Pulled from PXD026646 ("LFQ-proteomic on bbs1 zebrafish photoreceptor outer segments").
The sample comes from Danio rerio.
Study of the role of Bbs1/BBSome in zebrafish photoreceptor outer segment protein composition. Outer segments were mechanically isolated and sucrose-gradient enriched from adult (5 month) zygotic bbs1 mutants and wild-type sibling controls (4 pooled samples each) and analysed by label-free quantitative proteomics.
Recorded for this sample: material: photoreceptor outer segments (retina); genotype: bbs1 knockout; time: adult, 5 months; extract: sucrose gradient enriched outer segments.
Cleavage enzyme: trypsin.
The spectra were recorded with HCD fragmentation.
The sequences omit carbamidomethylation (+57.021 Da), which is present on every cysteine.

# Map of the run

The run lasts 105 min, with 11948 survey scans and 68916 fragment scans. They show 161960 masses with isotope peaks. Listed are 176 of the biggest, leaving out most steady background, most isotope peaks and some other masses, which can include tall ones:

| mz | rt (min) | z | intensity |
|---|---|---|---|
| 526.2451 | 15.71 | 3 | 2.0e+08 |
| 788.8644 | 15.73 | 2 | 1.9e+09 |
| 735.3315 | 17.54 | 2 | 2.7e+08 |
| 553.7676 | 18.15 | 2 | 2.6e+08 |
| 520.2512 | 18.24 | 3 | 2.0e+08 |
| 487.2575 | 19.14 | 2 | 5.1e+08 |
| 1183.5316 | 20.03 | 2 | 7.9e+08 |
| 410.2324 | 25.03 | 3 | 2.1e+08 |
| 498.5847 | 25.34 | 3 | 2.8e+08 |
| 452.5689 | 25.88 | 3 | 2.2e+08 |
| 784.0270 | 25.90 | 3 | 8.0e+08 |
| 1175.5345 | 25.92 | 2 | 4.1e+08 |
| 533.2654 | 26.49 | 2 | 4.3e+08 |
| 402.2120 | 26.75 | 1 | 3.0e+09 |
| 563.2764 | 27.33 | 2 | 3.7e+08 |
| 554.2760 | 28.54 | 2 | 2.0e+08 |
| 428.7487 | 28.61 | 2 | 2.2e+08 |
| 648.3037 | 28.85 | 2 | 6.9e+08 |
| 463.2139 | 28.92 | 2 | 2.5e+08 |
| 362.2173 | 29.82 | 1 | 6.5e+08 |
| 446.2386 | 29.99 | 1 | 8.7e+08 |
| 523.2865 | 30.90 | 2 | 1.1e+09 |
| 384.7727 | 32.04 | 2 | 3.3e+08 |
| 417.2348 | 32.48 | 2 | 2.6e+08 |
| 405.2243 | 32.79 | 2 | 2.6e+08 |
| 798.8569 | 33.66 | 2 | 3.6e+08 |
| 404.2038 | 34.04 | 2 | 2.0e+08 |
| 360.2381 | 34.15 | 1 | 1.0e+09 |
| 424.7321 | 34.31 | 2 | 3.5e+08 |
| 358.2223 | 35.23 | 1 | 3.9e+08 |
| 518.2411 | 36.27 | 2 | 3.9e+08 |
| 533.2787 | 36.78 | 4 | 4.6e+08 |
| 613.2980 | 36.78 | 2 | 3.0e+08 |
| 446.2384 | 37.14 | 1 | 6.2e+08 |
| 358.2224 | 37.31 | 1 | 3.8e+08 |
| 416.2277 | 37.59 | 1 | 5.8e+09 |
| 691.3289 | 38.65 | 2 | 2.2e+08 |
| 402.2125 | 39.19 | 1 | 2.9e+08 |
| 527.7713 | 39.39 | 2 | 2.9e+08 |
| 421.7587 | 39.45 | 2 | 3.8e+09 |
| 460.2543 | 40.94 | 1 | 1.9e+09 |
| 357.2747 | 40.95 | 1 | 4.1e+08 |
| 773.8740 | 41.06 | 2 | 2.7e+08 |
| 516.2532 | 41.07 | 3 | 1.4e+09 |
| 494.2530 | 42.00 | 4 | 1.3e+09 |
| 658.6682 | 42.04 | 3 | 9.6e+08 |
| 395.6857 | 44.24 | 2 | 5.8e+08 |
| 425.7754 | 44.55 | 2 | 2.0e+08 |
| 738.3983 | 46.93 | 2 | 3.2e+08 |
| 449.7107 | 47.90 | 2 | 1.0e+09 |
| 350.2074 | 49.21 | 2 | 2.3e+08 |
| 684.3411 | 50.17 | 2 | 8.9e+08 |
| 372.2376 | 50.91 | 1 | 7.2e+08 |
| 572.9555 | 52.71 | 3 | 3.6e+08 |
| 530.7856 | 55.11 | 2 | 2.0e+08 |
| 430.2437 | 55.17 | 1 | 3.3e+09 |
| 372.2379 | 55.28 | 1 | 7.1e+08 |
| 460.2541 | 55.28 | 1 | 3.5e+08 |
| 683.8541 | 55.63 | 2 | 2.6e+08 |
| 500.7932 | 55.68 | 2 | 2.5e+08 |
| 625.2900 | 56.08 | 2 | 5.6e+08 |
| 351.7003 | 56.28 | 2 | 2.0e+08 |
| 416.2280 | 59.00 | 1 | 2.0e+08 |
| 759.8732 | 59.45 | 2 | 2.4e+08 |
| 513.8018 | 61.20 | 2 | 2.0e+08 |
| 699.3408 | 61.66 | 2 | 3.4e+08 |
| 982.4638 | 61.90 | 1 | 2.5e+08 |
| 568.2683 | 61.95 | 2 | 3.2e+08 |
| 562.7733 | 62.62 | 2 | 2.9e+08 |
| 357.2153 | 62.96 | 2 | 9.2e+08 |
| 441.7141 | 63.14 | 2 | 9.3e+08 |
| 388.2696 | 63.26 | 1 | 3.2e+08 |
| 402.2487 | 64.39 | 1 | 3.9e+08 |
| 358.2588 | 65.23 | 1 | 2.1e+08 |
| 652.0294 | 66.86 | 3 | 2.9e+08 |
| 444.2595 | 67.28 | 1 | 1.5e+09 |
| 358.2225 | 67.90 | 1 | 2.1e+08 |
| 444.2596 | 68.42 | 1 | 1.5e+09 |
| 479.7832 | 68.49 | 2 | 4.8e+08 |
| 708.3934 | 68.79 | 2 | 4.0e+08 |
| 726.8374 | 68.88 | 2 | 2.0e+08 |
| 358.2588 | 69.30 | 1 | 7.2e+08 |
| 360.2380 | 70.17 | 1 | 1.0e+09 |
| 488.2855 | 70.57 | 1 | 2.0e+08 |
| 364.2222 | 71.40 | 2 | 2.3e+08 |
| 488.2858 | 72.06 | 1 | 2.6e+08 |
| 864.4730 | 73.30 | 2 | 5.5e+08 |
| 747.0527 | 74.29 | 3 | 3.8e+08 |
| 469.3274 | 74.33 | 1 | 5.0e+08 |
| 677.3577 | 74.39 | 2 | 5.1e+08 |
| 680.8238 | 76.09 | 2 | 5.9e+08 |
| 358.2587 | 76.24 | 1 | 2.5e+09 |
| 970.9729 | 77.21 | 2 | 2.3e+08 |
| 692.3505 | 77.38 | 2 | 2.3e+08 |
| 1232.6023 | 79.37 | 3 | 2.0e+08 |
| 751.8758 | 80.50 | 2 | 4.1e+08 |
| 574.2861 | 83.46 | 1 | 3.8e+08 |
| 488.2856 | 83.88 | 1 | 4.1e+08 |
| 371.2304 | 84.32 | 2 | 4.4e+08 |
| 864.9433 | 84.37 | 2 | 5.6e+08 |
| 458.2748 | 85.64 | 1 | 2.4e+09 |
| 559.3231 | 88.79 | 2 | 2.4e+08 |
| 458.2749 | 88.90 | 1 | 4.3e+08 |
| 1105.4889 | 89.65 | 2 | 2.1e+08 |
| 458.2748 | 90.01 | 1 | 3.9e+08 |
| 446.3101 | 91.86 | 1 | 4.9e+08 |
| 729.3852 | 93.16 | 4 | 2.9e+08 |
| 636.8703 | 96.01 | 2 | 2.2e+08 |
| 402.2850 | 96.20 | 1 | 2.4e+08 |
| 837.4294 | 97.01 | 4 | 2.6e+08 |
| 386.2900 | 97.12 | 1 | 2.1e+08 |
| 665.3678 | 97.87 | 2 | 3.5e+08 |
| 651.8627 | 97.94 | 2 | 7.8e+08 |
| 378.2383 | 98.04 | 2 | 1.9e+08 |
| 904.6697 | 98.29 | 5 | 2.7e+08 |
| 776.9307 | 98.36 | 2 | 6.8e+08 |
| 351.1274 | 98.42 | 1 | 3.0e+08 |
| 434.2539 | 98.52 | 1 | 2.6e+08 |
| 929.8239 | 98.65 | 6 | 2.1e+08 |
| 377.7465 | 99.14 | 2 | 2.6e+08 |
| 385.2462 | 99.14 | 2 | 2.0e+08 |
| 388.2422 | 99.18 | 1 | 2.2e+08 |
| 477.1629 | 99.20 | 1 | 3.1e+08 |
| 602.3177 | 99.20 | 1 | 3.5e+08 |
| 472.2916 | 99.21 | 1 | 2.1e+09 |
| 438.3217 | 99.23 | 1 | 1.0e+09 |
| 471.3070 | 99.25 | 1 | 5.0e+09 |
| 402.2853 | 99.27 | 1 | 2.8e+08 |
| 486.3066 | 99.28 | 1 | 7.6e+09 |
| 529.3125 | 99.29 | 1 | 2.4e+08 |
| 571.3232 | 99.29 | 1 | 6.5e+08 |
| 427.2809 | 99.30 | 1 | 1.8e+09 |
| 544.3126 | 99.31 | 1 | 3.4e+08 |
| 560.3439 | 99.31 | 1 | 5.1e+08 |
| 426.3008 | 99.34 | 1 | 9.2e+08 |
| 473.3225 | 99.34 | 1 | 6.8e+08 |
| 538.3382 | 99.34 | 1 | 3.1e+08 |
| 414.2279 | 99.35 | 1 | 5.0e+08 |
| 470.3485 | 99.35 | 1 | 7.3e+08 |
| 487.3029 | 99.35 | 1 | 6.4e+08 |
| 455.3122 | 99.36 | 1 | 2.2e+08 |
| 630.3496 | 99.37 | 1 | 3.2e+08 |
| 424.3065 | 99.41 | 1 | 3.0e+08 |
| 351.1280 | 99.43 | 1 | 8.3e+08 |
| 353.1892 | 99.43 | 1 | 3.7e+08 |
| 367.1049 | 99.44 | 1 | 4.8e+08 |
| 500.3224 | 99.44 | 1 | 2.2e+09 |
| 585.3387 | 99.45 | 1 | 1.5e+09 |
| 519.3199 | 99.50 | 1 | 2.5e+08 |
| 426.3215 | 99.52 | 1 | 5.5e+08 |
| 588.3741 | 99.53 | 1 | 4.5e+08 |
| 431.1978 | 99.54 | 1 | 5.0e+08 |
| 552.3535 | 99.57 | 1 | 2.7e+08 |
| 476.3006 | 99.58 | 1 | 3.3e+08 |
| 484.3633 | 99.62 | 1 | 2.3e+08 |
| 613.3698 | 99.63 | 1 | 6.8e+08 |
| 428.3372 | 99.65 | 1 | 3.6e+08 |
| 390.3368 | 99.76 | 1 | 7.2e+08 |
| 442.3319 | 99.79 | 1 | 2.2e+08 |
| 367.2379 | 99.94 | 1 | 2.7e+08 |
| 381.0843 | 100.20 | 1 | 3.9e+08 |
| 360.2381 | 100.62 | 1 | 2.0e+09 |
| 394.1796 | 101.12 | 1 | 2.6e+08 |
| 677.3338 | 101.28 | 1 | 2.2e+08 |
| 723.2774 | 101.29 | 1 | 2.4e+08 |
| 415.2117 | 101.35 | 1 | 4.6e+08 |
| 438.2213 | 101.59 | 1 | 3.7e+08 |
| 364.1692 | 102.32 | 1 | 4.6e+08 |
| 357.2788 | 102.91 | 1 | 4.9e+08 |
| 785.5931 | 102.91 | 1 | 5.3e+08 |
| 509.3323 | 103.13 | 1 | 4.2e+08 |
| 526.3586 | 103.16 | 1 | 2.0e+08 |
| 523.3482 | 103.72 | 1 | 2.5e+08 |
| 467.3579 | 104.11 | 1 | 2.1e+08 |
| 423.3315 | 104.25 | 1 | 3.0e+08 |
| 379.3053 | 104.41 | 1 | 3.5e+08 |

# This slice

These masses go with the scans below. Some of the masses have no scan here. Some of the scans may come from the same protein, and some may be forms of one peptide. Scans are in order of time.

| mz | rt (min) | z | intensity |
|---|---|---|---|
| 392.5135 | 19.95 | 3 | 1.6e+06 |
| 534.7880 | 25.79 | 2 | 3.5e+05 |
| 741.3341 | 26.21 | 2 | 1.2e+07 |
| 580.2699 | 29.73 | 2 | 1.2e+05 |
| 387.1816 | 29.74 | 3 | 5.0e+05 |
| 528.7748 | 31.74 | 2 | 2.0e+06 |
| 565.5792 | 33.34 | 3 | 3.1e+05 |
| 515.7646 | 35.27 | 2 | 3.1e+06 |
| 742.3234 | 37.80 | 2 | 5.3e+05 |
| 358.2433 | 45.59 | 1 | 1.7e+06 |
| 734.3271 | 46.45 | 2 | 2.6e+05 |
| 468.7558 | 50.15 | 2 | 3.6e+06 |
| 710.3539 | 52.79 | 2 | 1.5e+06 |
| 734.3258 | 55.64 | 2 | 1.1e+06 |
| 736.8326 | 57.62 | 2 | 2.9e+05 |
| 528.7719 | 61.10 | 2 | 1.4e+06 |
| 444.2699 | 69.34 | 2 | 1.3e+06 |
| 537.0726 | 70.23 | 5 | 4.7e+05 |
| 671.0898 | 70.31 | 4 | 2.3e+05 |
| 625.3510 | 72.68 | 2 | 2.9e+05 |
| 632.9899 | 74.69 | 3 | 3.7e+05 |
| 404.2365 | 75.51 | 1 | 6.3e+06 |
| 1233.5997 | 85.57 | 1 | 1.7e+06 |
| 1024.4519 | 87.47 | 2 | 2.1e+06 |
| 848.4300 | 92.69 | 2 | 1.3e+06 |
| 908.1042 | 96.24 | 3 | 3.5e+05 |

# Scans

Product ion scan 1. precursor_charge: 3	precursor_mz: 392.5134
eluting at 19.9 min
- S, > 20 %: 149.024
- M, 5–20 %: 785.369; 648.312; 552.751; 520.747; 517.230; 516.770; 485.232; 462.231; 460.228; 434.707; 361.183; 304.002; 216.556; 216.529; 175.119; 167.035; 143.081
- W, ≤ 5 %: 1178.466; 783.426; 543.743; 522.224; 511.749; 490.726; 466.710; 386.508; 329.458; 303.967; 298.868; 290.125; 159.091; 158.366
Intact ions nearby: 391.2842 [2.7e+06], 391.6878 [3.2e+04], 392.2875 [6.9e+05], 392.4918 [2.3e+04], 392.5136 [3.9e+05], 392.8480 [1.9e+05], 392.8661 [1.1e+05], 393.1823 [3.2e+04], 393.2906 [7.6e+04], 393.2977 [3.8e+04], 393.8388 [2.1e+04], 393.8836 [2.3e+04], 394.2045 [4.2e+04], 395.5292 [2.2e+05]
Peptide call: AATM(ox)HWTGER
Probability correct: 99%
Source protein: Succinate dehydrogenase [ubiquinone] cytochrome b small subunit B, mitochondrial (sdhdb, Q68FN7)
Peak labels: b2 at 143.081, immonium W at 159.091, y1 at 175.119, y3 at 361.183, parent-H2O(3+) at 386.508, y7-CH4SO(2+) at 434.707, y4 at 462.231, y7(2+) at 466.710, y8-CH4SO(2+) at 485.232, y8(2+) at 517.230, y9-CH4SO(2+) at 520.747, y9-H2O(2+) at 543.743, y9(2+) at 552.751, y5 at 648.312, y6 at 785.369

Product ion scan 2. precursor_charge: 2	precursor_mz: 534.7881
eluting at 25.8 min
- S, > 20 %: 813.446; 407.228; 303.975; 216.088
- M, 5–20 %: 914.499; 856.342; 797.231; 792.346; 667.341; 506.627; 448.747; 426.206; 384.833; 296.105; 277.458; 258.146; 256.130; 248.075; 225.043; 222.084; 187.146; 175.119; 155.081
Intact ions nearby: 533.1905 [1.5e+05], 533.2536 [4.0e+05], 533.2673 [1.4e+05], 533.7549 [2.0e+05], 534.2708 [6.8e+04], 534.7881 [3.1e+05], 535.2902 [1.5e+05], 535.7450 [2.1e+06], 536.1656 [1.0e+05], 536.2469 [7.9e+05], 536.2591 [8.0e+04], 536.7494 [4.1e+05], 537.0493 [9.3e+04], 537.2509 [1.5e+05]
Peptide call: GPTPQEAIQK
Probability correct: 60%
Source protein: Charged multivesicular body protein 4c (chmp4c, Q6IQ73), if the peptide is right
Peak labels: b2 at 155.081, b3 at 256.130, y2-NH3 at 258.146, y7(2+) at 407.228, y8-H2O(2+) at 448.747, int. PQEAIQ at 667.341, y7 at 813.446, y8 at 914.499

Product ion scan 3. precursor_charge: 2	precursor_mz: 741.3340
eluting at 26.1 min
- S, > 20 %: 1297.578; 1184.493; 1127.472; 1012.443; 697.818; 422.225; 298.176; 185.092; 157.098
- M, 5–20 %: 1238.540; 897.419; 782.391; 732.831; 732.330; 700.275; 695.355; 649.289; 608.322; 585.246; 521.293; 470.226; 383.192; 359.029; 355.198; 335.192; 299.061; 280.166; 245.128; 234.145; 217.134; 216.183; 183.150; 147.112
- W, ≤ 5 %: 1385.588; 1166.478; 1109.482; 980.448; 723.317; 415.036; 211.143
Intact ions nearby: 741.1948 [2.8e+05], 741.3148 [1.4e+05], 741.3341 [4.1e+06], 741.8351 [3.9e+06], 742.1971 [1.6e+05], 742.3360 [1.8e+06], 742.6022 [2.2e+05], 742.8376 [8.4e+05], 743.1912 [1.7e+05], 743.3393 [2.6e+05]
Peptide call: SPLGDDDSSSVSTSK
Probability correct: 75%
Peak labels: y1 at 147.112, a2 at 157.098, int. PL-CO at 183.150, b2 at 185.092, int. PL at 211.143, y2 at 234.145, b3-H2O at 280.166, b3 at 298.176, y3 at 335.192, b4 at 355.198, int. PLGD at 383.192, y4 at 422.225, b5 at 470.226, y5 at 521.293, b6 at 585.246, y6 at 608.322, y13(2+) at 649.289, y7 at 695.355, y14(2+) at 697.818, b7 at 700.275, parent-H2O(2+) at 732.330, parent-H2O(2+) M+1 at 732.831, y8 at 782.391, y9 at 897.419, y10 at 1012.443, y11 at 1127.472, y12-H2O at 1166.478, y12 at 1184.493, y13 at 1297.578

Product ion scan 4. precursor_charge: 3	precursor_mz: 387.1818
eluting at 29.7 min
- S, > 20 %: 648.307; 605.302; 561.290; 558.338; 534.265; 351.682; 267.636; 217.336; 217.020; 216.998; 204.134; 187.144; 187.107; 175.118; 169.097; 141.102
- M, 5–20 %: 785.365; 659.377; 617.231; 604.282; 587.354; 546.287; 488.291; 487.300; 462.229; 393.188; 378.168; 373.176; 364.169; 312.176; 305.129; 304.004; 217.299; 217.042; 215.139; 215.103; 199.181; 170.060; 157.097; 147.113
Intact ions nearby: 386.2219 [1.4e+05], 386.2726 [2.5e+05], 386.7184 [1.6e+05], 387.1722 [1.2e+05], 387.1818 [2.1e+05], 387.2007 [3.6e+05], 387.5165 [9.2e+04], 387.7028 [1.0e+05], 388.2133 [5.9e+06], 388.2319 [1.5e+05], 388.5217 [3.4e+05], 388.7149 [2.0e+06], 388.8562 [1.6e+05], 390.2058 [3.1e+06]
Relative to scan 1, this peptide measures about 15.99 Da lighter. Recurring here: that scan's y1, y4, y5 and y6.
Peptide call: AATMHWTGER
Probability correct: 90%
Source protein: Succinate dehydrogenase [ubiquinone] cytochrome b small subunit B, mitochondrial (sdhdb, Q68FN7)
Peak labels: y1 at 175.118, y6(2+) at 393.188, y4 at 462.229, y5 at 648.307, y6 at 785.365

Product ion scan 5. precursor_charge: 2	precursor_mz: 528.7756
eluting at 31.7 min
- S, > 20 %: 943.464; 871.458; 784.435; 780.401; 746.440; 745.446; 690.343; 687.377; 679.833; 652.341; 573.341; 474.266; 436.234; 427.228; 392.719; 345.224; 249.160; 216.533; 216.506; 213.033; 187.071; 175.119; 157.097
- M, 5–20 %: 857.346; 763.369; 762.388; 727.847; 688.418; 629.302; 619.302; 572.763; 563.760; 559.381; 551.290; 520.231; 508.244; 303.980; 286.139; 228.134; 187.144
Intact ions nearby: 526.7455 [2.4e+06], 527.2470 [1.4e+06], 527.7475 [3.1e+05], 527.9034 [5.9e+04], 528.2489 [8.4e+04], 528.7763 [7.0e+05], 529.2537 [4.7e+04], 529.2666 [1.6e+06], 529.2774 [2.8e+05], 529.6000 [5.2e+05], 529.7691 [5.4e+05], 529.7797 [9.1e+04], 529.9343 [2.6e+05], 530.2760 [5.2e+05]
Peptide call: IYQTNYVR
Probability correct: 99%
Source protein: LHFPL tetraspan subfamily member 3 protein (lhfpl3, Q6DHB5)
Peak labels: y1 at 175.119, a2 at 249.160, y4 at 551.290, y5 at 652.341, y6-H2O at 762.388, y6-NH3 at 763.369, y6 at 780.401, y7 at 943.464
Probable co-eluting peptide: ADSPNVEGIR (2+), giving b2 at 187.071, y3 at 345.224, y4 at 474.266, y6 at 687.377, y7 at 784.435, y8 at 871.458

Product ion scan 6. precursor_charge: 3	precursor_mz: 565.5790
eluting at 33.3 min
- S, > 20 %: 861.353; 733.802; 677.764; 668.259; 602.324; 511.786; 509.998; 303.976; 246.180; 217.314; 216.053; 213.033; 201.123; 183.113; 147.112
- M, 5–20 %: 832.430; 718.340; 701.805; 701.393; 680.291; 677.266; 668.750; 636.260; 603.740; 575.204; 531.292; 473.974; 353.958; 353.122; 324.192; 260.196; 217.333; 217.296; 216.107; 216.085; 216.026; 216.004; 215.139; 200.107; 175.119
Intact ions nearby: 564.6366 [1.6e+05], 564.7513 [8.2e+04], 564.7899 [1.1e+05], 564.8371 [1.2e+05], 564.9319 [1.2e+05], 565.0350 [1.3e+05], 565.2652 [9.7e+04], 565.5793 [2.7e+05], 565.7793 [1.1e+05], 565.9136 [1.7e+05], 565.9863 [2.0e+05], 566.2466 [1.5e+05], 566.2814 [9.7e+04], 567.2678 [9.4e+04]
Peptide call: EVLEEDHYGM(ox)DDVK
Probability correct: 90%
Source protein: Lon protease homolog, mitochondrial (lonp1, A0A0R4IH79)
Peak labels: y1 at 147.112, a2 at 201.123, y2 at 246.180, b3-H2O at 324.192, y10-H2O(2+) at 603.740, y11-H2O(2+) at 668.259, y11-NH3(2+) at 668.750, y11(2+) at 677.266, y11(2+) M+1 at 677.764, y6 at 680.291, y12-CH4SO(2+) at 701.805, y12(2+) at 733.802

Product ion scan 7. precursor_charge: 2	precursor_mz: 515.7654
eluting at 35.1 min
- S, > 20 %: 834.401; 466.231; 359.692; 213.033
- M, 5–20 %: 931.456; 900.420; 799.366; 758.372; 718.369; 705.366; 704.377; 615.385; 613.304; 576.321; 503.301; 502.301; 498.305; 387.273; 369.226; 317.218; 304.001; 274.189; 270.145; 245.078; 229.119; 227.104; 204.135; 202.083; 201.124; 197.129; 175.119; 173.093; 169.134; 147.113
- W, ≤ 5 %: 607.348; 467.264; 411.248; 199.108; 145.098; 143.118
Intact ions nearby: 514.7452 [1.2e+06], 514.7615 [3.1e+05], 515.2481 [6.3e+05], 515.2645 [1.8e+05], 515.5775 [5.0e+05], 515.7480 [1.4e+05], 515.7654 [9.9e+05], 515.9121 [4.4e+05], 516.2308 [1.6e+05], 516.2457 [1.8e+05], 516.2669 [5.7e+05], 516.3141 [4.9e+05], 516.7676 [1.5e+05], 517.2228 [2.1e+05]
Peptide call: VPEECVLGK
Probability correct: 99%
Source protein: Short/branched chain specific acyl-CoA dehydrogenase, mitochondrial (acadsb, F1QFQ7)
Peak labels: y1 at 147.113, a2 at 169.134, b2 at 197.129, int. PE-CO at 199.108, y2 at 204.135, int. PE at 227.104, y3 at 317.218, y8(2+) at 466.231, y5 at 576.321, y6 at 705.366, y7 at 834.401, y8 at 931.456

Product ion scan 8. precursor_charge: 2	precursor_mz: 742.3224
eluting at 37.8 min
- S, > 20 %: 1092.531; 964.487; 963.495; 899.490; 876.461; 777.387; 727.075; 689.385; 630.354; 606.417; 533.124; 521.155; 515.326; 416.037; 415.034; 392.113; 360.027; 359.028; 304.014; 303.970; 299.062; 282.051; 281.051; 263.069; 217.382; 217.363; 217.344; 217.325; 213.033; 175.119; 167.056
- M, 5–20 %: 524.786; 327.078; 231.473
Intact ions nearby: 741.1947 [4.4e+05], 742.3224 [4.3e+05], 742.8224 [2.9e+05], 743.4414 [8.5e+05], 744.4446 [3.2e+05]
Peptide call: M(ox)DEESVM(ox)DAGVIR
Probability correct: 99%
Source protein: Short/branched chain specific acyl-CoA dehydrogenase, mitochondrial (acadsb, F1QFQ7)
Peak labels: y1 at 175.119, b2 at 263.069, b3 at 392.113, y5 at 515.326, b4 at 521.155, y6 at 630.354, y7 at 777.387, y8 at 876.461, y9-CH4SO at 899.490, y9 at 963.495, y10 at 1092.531

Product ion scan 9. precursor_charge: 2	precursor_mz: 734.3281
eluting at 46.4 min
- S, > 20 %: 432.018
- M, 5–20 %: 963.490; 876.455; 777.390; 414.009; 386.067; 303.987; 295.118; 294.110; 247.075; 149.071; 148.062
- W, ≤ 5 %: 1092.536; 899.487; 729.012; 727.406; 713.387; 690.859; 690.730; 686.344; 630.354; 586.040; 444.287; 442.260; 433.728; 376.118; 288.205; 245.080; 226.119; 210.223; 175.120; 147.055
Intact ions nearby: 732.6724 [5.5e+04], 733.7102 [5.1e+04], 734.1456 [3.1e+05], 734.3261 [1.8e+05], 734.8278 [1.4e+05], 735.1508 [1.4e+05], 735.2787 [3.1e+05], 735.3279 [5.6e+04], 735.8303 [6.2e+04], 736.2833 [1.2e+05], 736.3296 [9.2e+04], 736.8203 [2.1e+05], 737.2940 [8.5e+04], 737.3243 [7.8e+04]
Against scan 8, this peptide measures about 15.99 Da lighter. Recurring here: that scan's y1, y6, y7, y8, y9 and y10. Shifted by that mass: scan 8's b2 to 247.075, b3 to 376.118.
Peptide call: MDEESVM(ox)DAGVIR
Probability correct: 99%
Source protein: Short/branched chain specific acyl-CoA dehydrogenase, mitochondrial (acadsb, F1QFQ7)
Peak labels: y1 at 175.120, b2 at 247.075, y2 at 288.205, b3 at 376.118, y4 at 444.287, y6 at 630.354, y7 at 777.390, y8 at 876.455, y9 at 963.490, y10 at 1092.536

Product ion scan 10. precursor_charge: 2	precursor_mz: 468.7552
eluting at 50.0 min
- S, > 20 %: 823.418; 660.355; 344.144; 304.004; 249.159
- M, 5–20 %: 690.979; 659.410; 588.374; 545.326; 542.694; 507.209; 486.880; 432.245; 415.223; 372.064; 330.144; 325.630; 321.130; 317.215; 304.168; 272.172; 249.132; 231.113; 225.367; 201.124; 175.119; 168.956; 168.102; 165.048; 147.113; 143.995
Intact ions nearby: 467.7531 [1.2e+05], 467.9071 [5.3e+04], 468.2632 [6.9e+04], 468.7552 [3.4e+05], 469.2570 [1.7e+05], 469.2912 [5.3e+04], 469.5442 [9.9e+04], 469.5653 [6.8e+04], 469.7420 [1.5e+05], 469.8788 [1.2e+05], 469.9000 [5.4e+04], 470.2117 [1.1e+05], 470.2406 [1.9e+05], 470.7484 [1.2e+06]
Peptide call: LYDIDVAK
Probability correct: 98%
Source protein: Large ribosomal subunit protein uL23 (rpl23a, F1QGI3)
Peak labels: y1 at 147.113, y2-NH3 at 201.124, a2 at 249.159, y3 at 317.215, int. DID at 344.144, y4-NH3 at 415.223, y4 at 432.245, int. YDID at 507.209, y5 at 545.326, y6 at 660.355, y7 at 823.418

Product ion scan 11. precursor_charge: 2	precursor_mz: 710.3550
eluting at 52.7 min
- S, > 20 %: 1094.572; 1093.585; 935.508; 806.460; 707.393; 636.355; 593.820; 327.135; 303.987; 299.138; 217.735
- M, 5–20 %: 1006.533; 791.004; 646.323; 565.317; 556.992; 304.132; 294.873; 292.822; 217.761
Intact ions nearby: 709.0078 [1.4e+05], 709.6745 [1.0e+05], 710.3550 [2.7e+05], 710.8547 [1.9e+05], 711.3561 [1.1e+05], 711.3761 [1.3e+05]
Peptide call: YYSAEVASLTTSK
Probability correct: 99%
Source protein: Short/branched chain specific acyl-CoA dehydrogenase, mitochondrial (acadsb, F1QFQ7)
Peak labels: a2 at 299.138, b2 at 327.135, y6 at 636.355, y7 at 707.393, y8 at 806.460, y9 at 935.508, y10 at 1006.533, y11 at 1093.585

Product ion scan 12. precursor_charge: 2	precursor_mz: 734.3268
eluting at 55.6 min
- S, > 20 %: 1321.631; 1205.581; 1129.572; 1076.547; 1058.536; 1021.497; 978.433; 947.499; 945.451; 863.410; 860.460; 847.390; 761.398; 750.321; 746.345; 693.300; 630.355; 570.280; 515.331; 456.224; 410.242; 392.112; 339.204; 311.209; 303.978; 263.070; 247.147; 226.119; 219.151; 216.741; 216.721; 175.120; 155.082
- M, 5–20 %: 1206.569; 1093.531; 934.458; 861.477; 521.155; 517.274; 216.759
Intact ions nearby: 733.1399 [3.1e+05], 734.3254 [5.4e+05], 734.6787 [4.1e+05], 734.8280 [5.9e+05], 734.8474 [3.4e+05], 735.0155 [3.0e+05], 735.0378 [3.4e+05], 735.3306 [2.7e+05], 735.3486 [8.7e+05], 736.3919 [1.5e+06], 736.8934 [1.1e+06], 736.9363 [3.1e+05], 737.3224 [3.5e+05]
Against scan 8, the neutral mass is about 15.99 Da lighter. Recurring here: scan 8's b2, b3, b4, y1, y5 and y6. Moved by the same mass: scan 8's y7 to 761.398, y8 to 860.460, y9 to 947.499, y10 to 1076.547.
Peptide call: M(ox)DEESVMDAGVIR
Probability correct: 99%
Source protein: Short/branched chain specific acyl-CoA dehydrogenase, mitochondrial (acadsb, F1QFQ7)
Peak labels: y1 at 175.120, b2 at 263.070, b3 at 392.112, y5 at 515.331, b4 at 521.155, y6 at 630.355, y7 at 761.398, y8 at 860.460, y9 at 947.499, y10-H2O at 1058.536, y10 at 1076.547, y11 at 1205.581

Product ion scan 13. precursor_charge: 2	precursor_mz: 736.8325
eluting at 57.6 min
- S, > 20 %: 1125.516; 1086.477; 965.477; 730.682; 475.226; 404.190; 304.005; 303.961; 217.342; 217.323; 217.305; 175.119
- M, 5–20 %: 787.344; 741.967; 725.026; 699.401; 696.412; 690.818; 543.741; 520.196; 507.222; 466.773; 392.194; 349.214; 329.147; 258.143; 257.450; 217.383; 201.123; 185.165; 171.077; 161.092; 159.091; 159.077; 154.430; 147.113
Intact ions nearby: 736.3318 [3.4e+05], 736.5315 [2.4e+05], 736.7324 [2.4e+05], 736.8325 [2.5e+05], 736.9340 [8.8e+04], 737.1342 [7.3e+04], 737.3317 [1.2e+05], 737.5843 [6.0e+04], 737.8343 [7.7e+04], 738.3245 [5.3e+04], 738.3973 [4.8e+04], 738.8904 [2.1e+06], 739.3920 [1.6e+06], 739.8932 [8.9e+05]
Peptide call: ASSTCPLTFDNMK with an M+1 precursor
Probability correct: 99%
Source protein: Short/branched chain specific acyl-CoA dehydrogenase, mitochondrial (acadsb, F1QFQ7)
Peak labels: y1 at 147.113, b2 at 159.077, b4-H2O at 329.147, y3 at 392.194, y4 at 507.222, y8 at 965.477, y9 at 1125.516

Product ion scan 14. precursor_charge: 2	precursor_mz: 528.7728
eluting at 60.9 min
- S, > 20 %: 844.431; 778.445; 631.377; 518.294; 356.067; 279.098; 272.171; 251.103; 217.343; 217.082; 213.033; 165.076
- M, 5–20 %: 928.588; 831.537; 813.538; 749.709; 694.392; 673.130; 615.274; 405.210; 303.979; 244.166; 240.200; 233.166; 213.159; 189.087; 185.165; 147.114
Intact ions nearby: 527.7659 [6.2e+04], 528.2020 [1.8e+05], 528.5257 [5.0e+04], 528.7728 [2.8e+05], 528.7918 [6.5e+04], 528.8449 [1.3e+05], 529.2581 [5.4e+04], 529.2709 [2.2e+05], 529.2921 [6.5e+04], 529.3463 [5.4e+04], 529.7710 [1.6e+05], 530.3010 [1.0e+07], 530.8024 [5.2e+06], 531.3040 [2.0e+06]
Peptide call: DYFIINGSK
Probability correct: 99%
Source protein: Short/branched chain specific acyl-CoA dehydrogenase, mitochondrial (acadsb, F1QFQ7)
Peak labels: y1 at 147.114, a2 at 251.103, b2 at 279.098, y4 at 405.210, y5 at 518.294, y6 at 631.377, y7 at 778.445

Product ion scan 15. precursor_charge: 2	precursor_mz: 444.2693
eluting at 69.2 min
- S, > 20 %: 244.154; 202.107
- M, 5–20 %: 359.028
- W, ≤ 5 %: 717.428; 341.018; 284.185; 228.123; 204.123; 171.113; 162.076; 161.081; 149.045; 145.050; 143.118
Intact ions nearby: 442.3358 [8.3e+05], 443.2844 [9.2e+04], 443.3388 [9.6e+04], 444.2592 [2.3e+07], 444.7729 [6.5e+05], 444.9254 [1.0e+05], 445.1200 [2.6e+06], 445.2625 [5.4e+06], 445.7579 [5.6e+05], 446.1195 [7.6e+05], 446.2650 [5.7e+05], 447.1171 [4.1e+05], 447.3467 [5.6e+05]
Peptide call: AVALLWSK
Probability correct: 50%
Source protein: Succinate dehydrogenase [ubiquinone] cytochrome b small subunit B, mitochondrial (sdhdb, Q68FN7), if the peptide is right
Peak labels: a2 at 143.118, b2 at 171.113, y6 at 717.428

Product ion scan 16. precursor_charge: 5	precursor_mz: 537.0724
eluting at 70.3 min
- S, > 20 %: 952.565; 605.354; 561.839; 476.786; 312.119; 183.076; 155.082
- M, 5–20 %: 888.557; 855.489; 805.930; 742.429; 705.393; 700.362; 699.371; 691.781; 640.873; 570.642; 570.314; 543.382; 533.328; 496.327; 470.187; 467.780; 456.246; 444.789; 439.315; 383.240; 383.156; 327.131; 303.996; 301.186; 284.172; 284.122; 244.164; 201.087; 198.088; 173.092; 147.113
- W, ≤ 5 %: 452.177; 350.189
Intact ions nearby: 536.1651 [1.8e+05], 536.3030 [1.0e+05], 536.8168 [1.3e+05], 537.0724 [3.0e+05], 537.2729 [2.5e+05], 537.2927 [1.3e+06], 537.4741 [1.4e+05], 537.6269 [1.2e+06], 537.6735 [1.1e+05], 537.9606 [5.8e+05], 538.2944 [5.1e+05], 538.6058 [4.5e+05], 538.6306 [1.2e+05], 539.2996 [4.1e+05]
Peptide call: EQPDNEFLVSSHIHLHVPEGATPK
Probability correct: 60%
Source protein: Lon protease homolog, mitochondrial (lonp1, A0A0R4IH79), if the peptide is right
Peak labels: y1 at 147.113, y2 at 244.164, y7(2+) at 350.189, b4-H2O at 452.177, y5-NH3 at 456.246, b4 at 470.187, y16(3+) at 570.314, y7 at 699.371

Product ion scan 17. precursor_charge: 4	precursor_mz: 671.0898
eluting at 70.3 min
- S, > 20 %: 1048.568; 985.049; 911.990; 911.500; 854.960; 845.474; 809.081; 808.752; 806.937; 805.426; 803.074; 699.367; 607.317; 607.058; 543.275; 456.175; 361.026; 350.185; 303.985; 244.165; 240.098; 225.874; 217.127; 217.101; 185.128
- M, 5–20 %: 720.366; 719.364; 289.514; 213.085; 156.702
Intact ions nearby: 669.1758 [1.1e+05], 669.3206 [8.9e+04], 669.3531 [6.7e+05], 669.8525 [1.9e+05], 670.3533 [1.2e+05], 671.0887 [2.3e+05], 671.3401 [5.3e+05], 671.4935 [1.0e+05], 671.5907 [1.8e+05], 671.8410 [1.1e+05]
Peptide call: EQPDNEFLVSSHIHLHVPEGATPK
Probability correct: 90%
Source protein: Lon protease homolog, mitochondrial (lonp1, A0A0R4IH79)
Peak labels: b2-H2O at 240.098, y2 at 244.165, y7(2+) at 350.185, int. PDNE at 456.175, y7 at 699.367, y15(2+) at 805.426, y22(3+) at 808.752, y22(3+) M+1 at 809.081, y16(2+) at 854.960, y17(2+) at 911.500, y10 at 1048.568

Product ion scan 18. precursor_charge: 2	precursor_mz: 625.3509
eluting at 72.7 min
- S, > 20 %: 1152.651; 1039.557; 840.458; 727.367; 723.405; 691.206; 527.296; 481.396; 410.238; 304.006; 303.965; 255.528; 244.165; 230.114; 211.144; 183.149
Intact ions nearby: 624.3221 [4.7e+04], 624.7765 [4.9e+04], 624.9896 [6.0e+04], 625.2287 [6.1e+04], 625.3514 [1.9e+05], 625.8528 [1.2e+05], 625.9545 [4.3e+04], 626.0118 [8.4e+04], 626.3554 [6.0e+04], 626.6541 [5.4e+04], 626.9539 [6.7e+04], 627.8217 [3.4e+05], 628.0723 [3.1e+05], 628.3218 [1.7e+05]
Peptide call: PLAQLAEPWPK
Probability correct: 99%
Source protein: Ribosomal protein S6 kinase (rps6ka1, A0AB32TB58)
Peak labels: a2 at 183.149, b2 at 211.144, y2 at 244.165, b4 at 410.238, y4 at 527.296, b7 at 723.405, y6 at 727.367, y7 at 840.458, y9 at 1039.557, y10 at 1152.651

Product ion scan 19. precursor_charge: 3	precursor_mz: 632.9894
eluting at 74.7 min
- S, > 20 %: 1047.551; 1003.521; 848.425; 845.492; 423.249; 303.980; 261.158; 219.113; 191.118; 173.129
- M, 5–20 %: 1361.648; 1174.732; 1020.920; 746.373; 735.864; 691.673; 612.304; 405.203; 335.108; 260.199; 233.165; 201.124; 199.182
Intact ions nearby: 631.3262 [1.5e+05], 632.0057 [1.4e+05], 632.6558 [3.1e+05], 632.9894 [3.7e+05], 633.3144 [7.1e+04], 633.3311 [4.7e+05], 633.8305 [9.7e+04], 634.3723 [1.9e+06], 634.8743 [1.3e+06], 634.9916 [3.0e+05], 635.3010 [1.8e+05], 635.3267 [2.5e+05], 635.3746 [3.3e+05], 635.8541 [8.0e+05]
Peptide call: TVPQHIM(ox)DVINEELNK with an M+1 precursor
Probability correct: 75%
Source protein: Lon protease homolog, mitochondrial (lonp1, A0A0R4IH79), if the peptide is right
Peak labels: a2 at 173.129, b2 at 201.124, y2 at 261.158, y12(2+) at 735.864, y6 at 746.373, y14(2+) at 848.425

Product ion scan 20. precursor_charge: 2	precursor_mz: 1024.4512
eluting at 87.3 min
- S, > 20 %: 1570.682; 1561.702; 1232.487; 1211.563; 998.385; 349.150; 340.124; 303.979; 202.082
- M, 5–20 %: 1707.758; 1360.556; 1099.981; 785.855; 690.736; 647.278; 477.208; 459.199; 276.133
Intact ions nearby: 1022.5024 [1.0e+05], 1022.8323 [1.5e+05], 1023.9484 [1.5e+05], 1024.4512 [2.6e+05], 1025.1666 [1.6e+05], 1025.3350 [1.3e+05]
Peptide call: NSFQPLQSFSEEESMMR with an M+1 precursor
Probability correct: 90%
Source protein: Short/branched chain specific acyl-CoA dehydrogenase, mitochondrial (acadsb, F1QFQ7)
Peak labels: b2 at 202.082, int. FQ at 276.133, b3 at 349.150, b4-H2O at 459.199, b4 at 477.208, y8 at 998.385, y10 at 1232.487, y11 at 1360.556, y13 at 1570.682

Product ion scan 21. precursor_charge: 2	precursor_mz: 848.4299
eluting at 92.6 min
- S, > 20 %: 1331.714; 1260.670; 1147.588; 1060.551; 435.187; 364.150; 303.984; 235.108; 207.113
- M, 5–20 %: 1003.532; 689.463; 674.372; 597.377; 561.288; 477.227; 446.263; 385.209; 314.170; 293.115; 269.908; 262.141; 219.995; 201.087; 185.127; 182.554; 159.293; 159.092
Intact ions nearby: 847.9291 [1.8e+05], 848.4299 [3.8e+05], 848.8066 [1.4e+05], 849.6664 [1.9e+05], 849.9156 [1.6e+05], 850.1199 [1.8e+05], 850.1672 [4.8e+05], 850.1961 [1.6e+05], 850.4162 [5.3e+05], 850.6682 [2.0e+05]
Peptide call: not identified

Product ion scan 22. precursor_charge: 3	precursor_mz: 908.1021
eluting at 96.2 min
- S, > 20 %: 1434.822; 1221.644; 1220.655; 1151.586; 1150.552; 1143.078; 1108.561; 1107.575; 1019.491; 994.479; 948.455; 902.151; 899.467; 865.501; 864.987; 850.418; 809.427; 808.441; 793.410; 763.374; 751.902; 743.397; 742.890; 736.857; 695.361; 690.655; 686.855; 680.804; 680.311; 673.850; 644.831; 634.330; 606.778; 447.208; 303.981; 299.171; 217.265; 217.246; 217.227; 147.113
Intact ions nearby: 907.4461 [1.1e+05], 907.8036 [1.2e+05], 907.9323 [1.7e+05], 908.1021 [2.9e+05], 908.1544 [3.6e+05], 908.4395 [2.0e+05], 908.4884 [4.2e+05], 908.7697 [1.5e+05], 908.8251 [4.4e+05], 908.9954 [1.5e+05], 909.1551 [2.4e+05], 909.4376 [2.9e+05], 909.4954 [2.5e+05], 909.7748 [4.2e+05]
Peptide call: M(ox)WISNAEHAGVFLVMANAEPAAGYR with an M+1 precursor
Probability correct: 90%
Source protein: Short/branched chain specific acyl-CoA dehydrogenase, mitochondrial (acadsb, F1QFQ7)
Peak labels: b3 at 447.208, b11(2+) at 606.778, y6 at 634.330, b12(2+) at 680.311, b13(2+) at 736.857, y7 at 763.374, y9 at 948.455, y10 at 1019.491

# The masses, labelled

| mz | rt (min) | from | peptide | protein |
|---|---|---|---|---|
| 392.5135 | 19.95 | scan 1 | AATM(ox)HWTGER | sdhdb |
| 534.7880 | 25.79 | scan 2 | GPTPQEAIQK (uncertain) | chmp4c, if the peptide is right |
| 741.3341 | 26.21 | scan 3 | SPLGDDDSSSVSTSK (uncertain) | - |
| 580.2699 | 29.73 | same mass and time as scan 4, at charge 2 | AATMHWTGER | sdhdb |
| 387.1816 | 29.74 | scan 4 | AATMHWTGER | sdhdb |
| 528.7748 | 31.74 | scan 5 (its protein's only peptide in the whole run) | IYQTNYVR | lhfpl3 (rests on one peptide) |
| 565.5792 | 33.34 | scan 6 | EVLEEDHYGM(ox)DDVK | lonp1 |
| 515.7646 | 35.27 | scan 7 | VPEECVLGK | acadsb |
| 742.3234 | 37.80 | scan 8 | M(ox)DEESVM(ox)DAGVIR | acadsb |
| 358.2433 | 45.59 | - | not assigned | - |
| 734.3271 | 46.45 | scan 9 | MDEESVM(ox)DAGVIR | acadsb |
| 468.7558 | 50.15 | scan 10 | LYDIDVAK | rpl23a |
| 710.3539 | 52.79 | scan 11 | YYSAEVASLTTSK | acadsb |
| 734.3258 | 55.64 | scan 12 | M(ox)DEESVMDAGVIR | acadsb |
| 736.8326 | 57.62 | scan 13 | ASSTCPLTFDNMK with an M+1 precursor | acadsb |
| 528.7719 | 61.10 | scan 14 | DYFIINGSK | acadsb |
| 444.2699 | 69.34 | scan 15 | AVALLWSK (uncertain) | sdhdb, if the peptide is right |
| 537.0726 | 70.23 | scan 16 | EQPDNEFLVSSHIHLHVPEGATPK (uncertain) | lonp1, if the peptide is right |
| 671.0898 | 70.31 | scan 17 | EQPDNEFLVSSHIHLHVPEGATPK | lonp1 |
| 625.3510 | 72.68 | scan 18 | PLAQLAEPWPK | rps6ka1 |
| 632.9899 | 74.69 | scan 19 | TVPQHIM(ox)DVINEELNK with an M+1 precursor (uncertain) | lonp1, if the peptide is right |
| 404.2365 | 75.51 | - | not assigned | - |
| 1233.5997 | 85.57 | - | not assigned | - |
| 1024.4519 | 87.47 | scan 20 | NSFQPLQSFSEEESMMR with an M+1 precursor | acadsb |
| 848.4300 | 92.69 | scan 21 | not assigned | - |
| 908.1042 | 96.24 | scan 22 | M(ox)WISNAEHAGVFLVMANAEPAAGYR with an M+1 precursor | acadsb |

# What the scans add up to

- Scans 6 and 17: 2 peptides of Lon protease homolog, mitochondrial (lonp1, A0A0R4IH79). These scans cover residues 499-512 and 843-866 of its 966 residues. Scans 16 and 19 may belong here too.
- Scans 7, 8, 9, 11, 12, 13, 14, 20 and 22: 7 peptides of Short/branched chain specific acyl-CoA dehydrogenase, mitochondrial (acadsb, F1QFQ7). These scans cover residues 37-53, 71-83, 185-218, 245-266 and 360-372 of its 422 residues.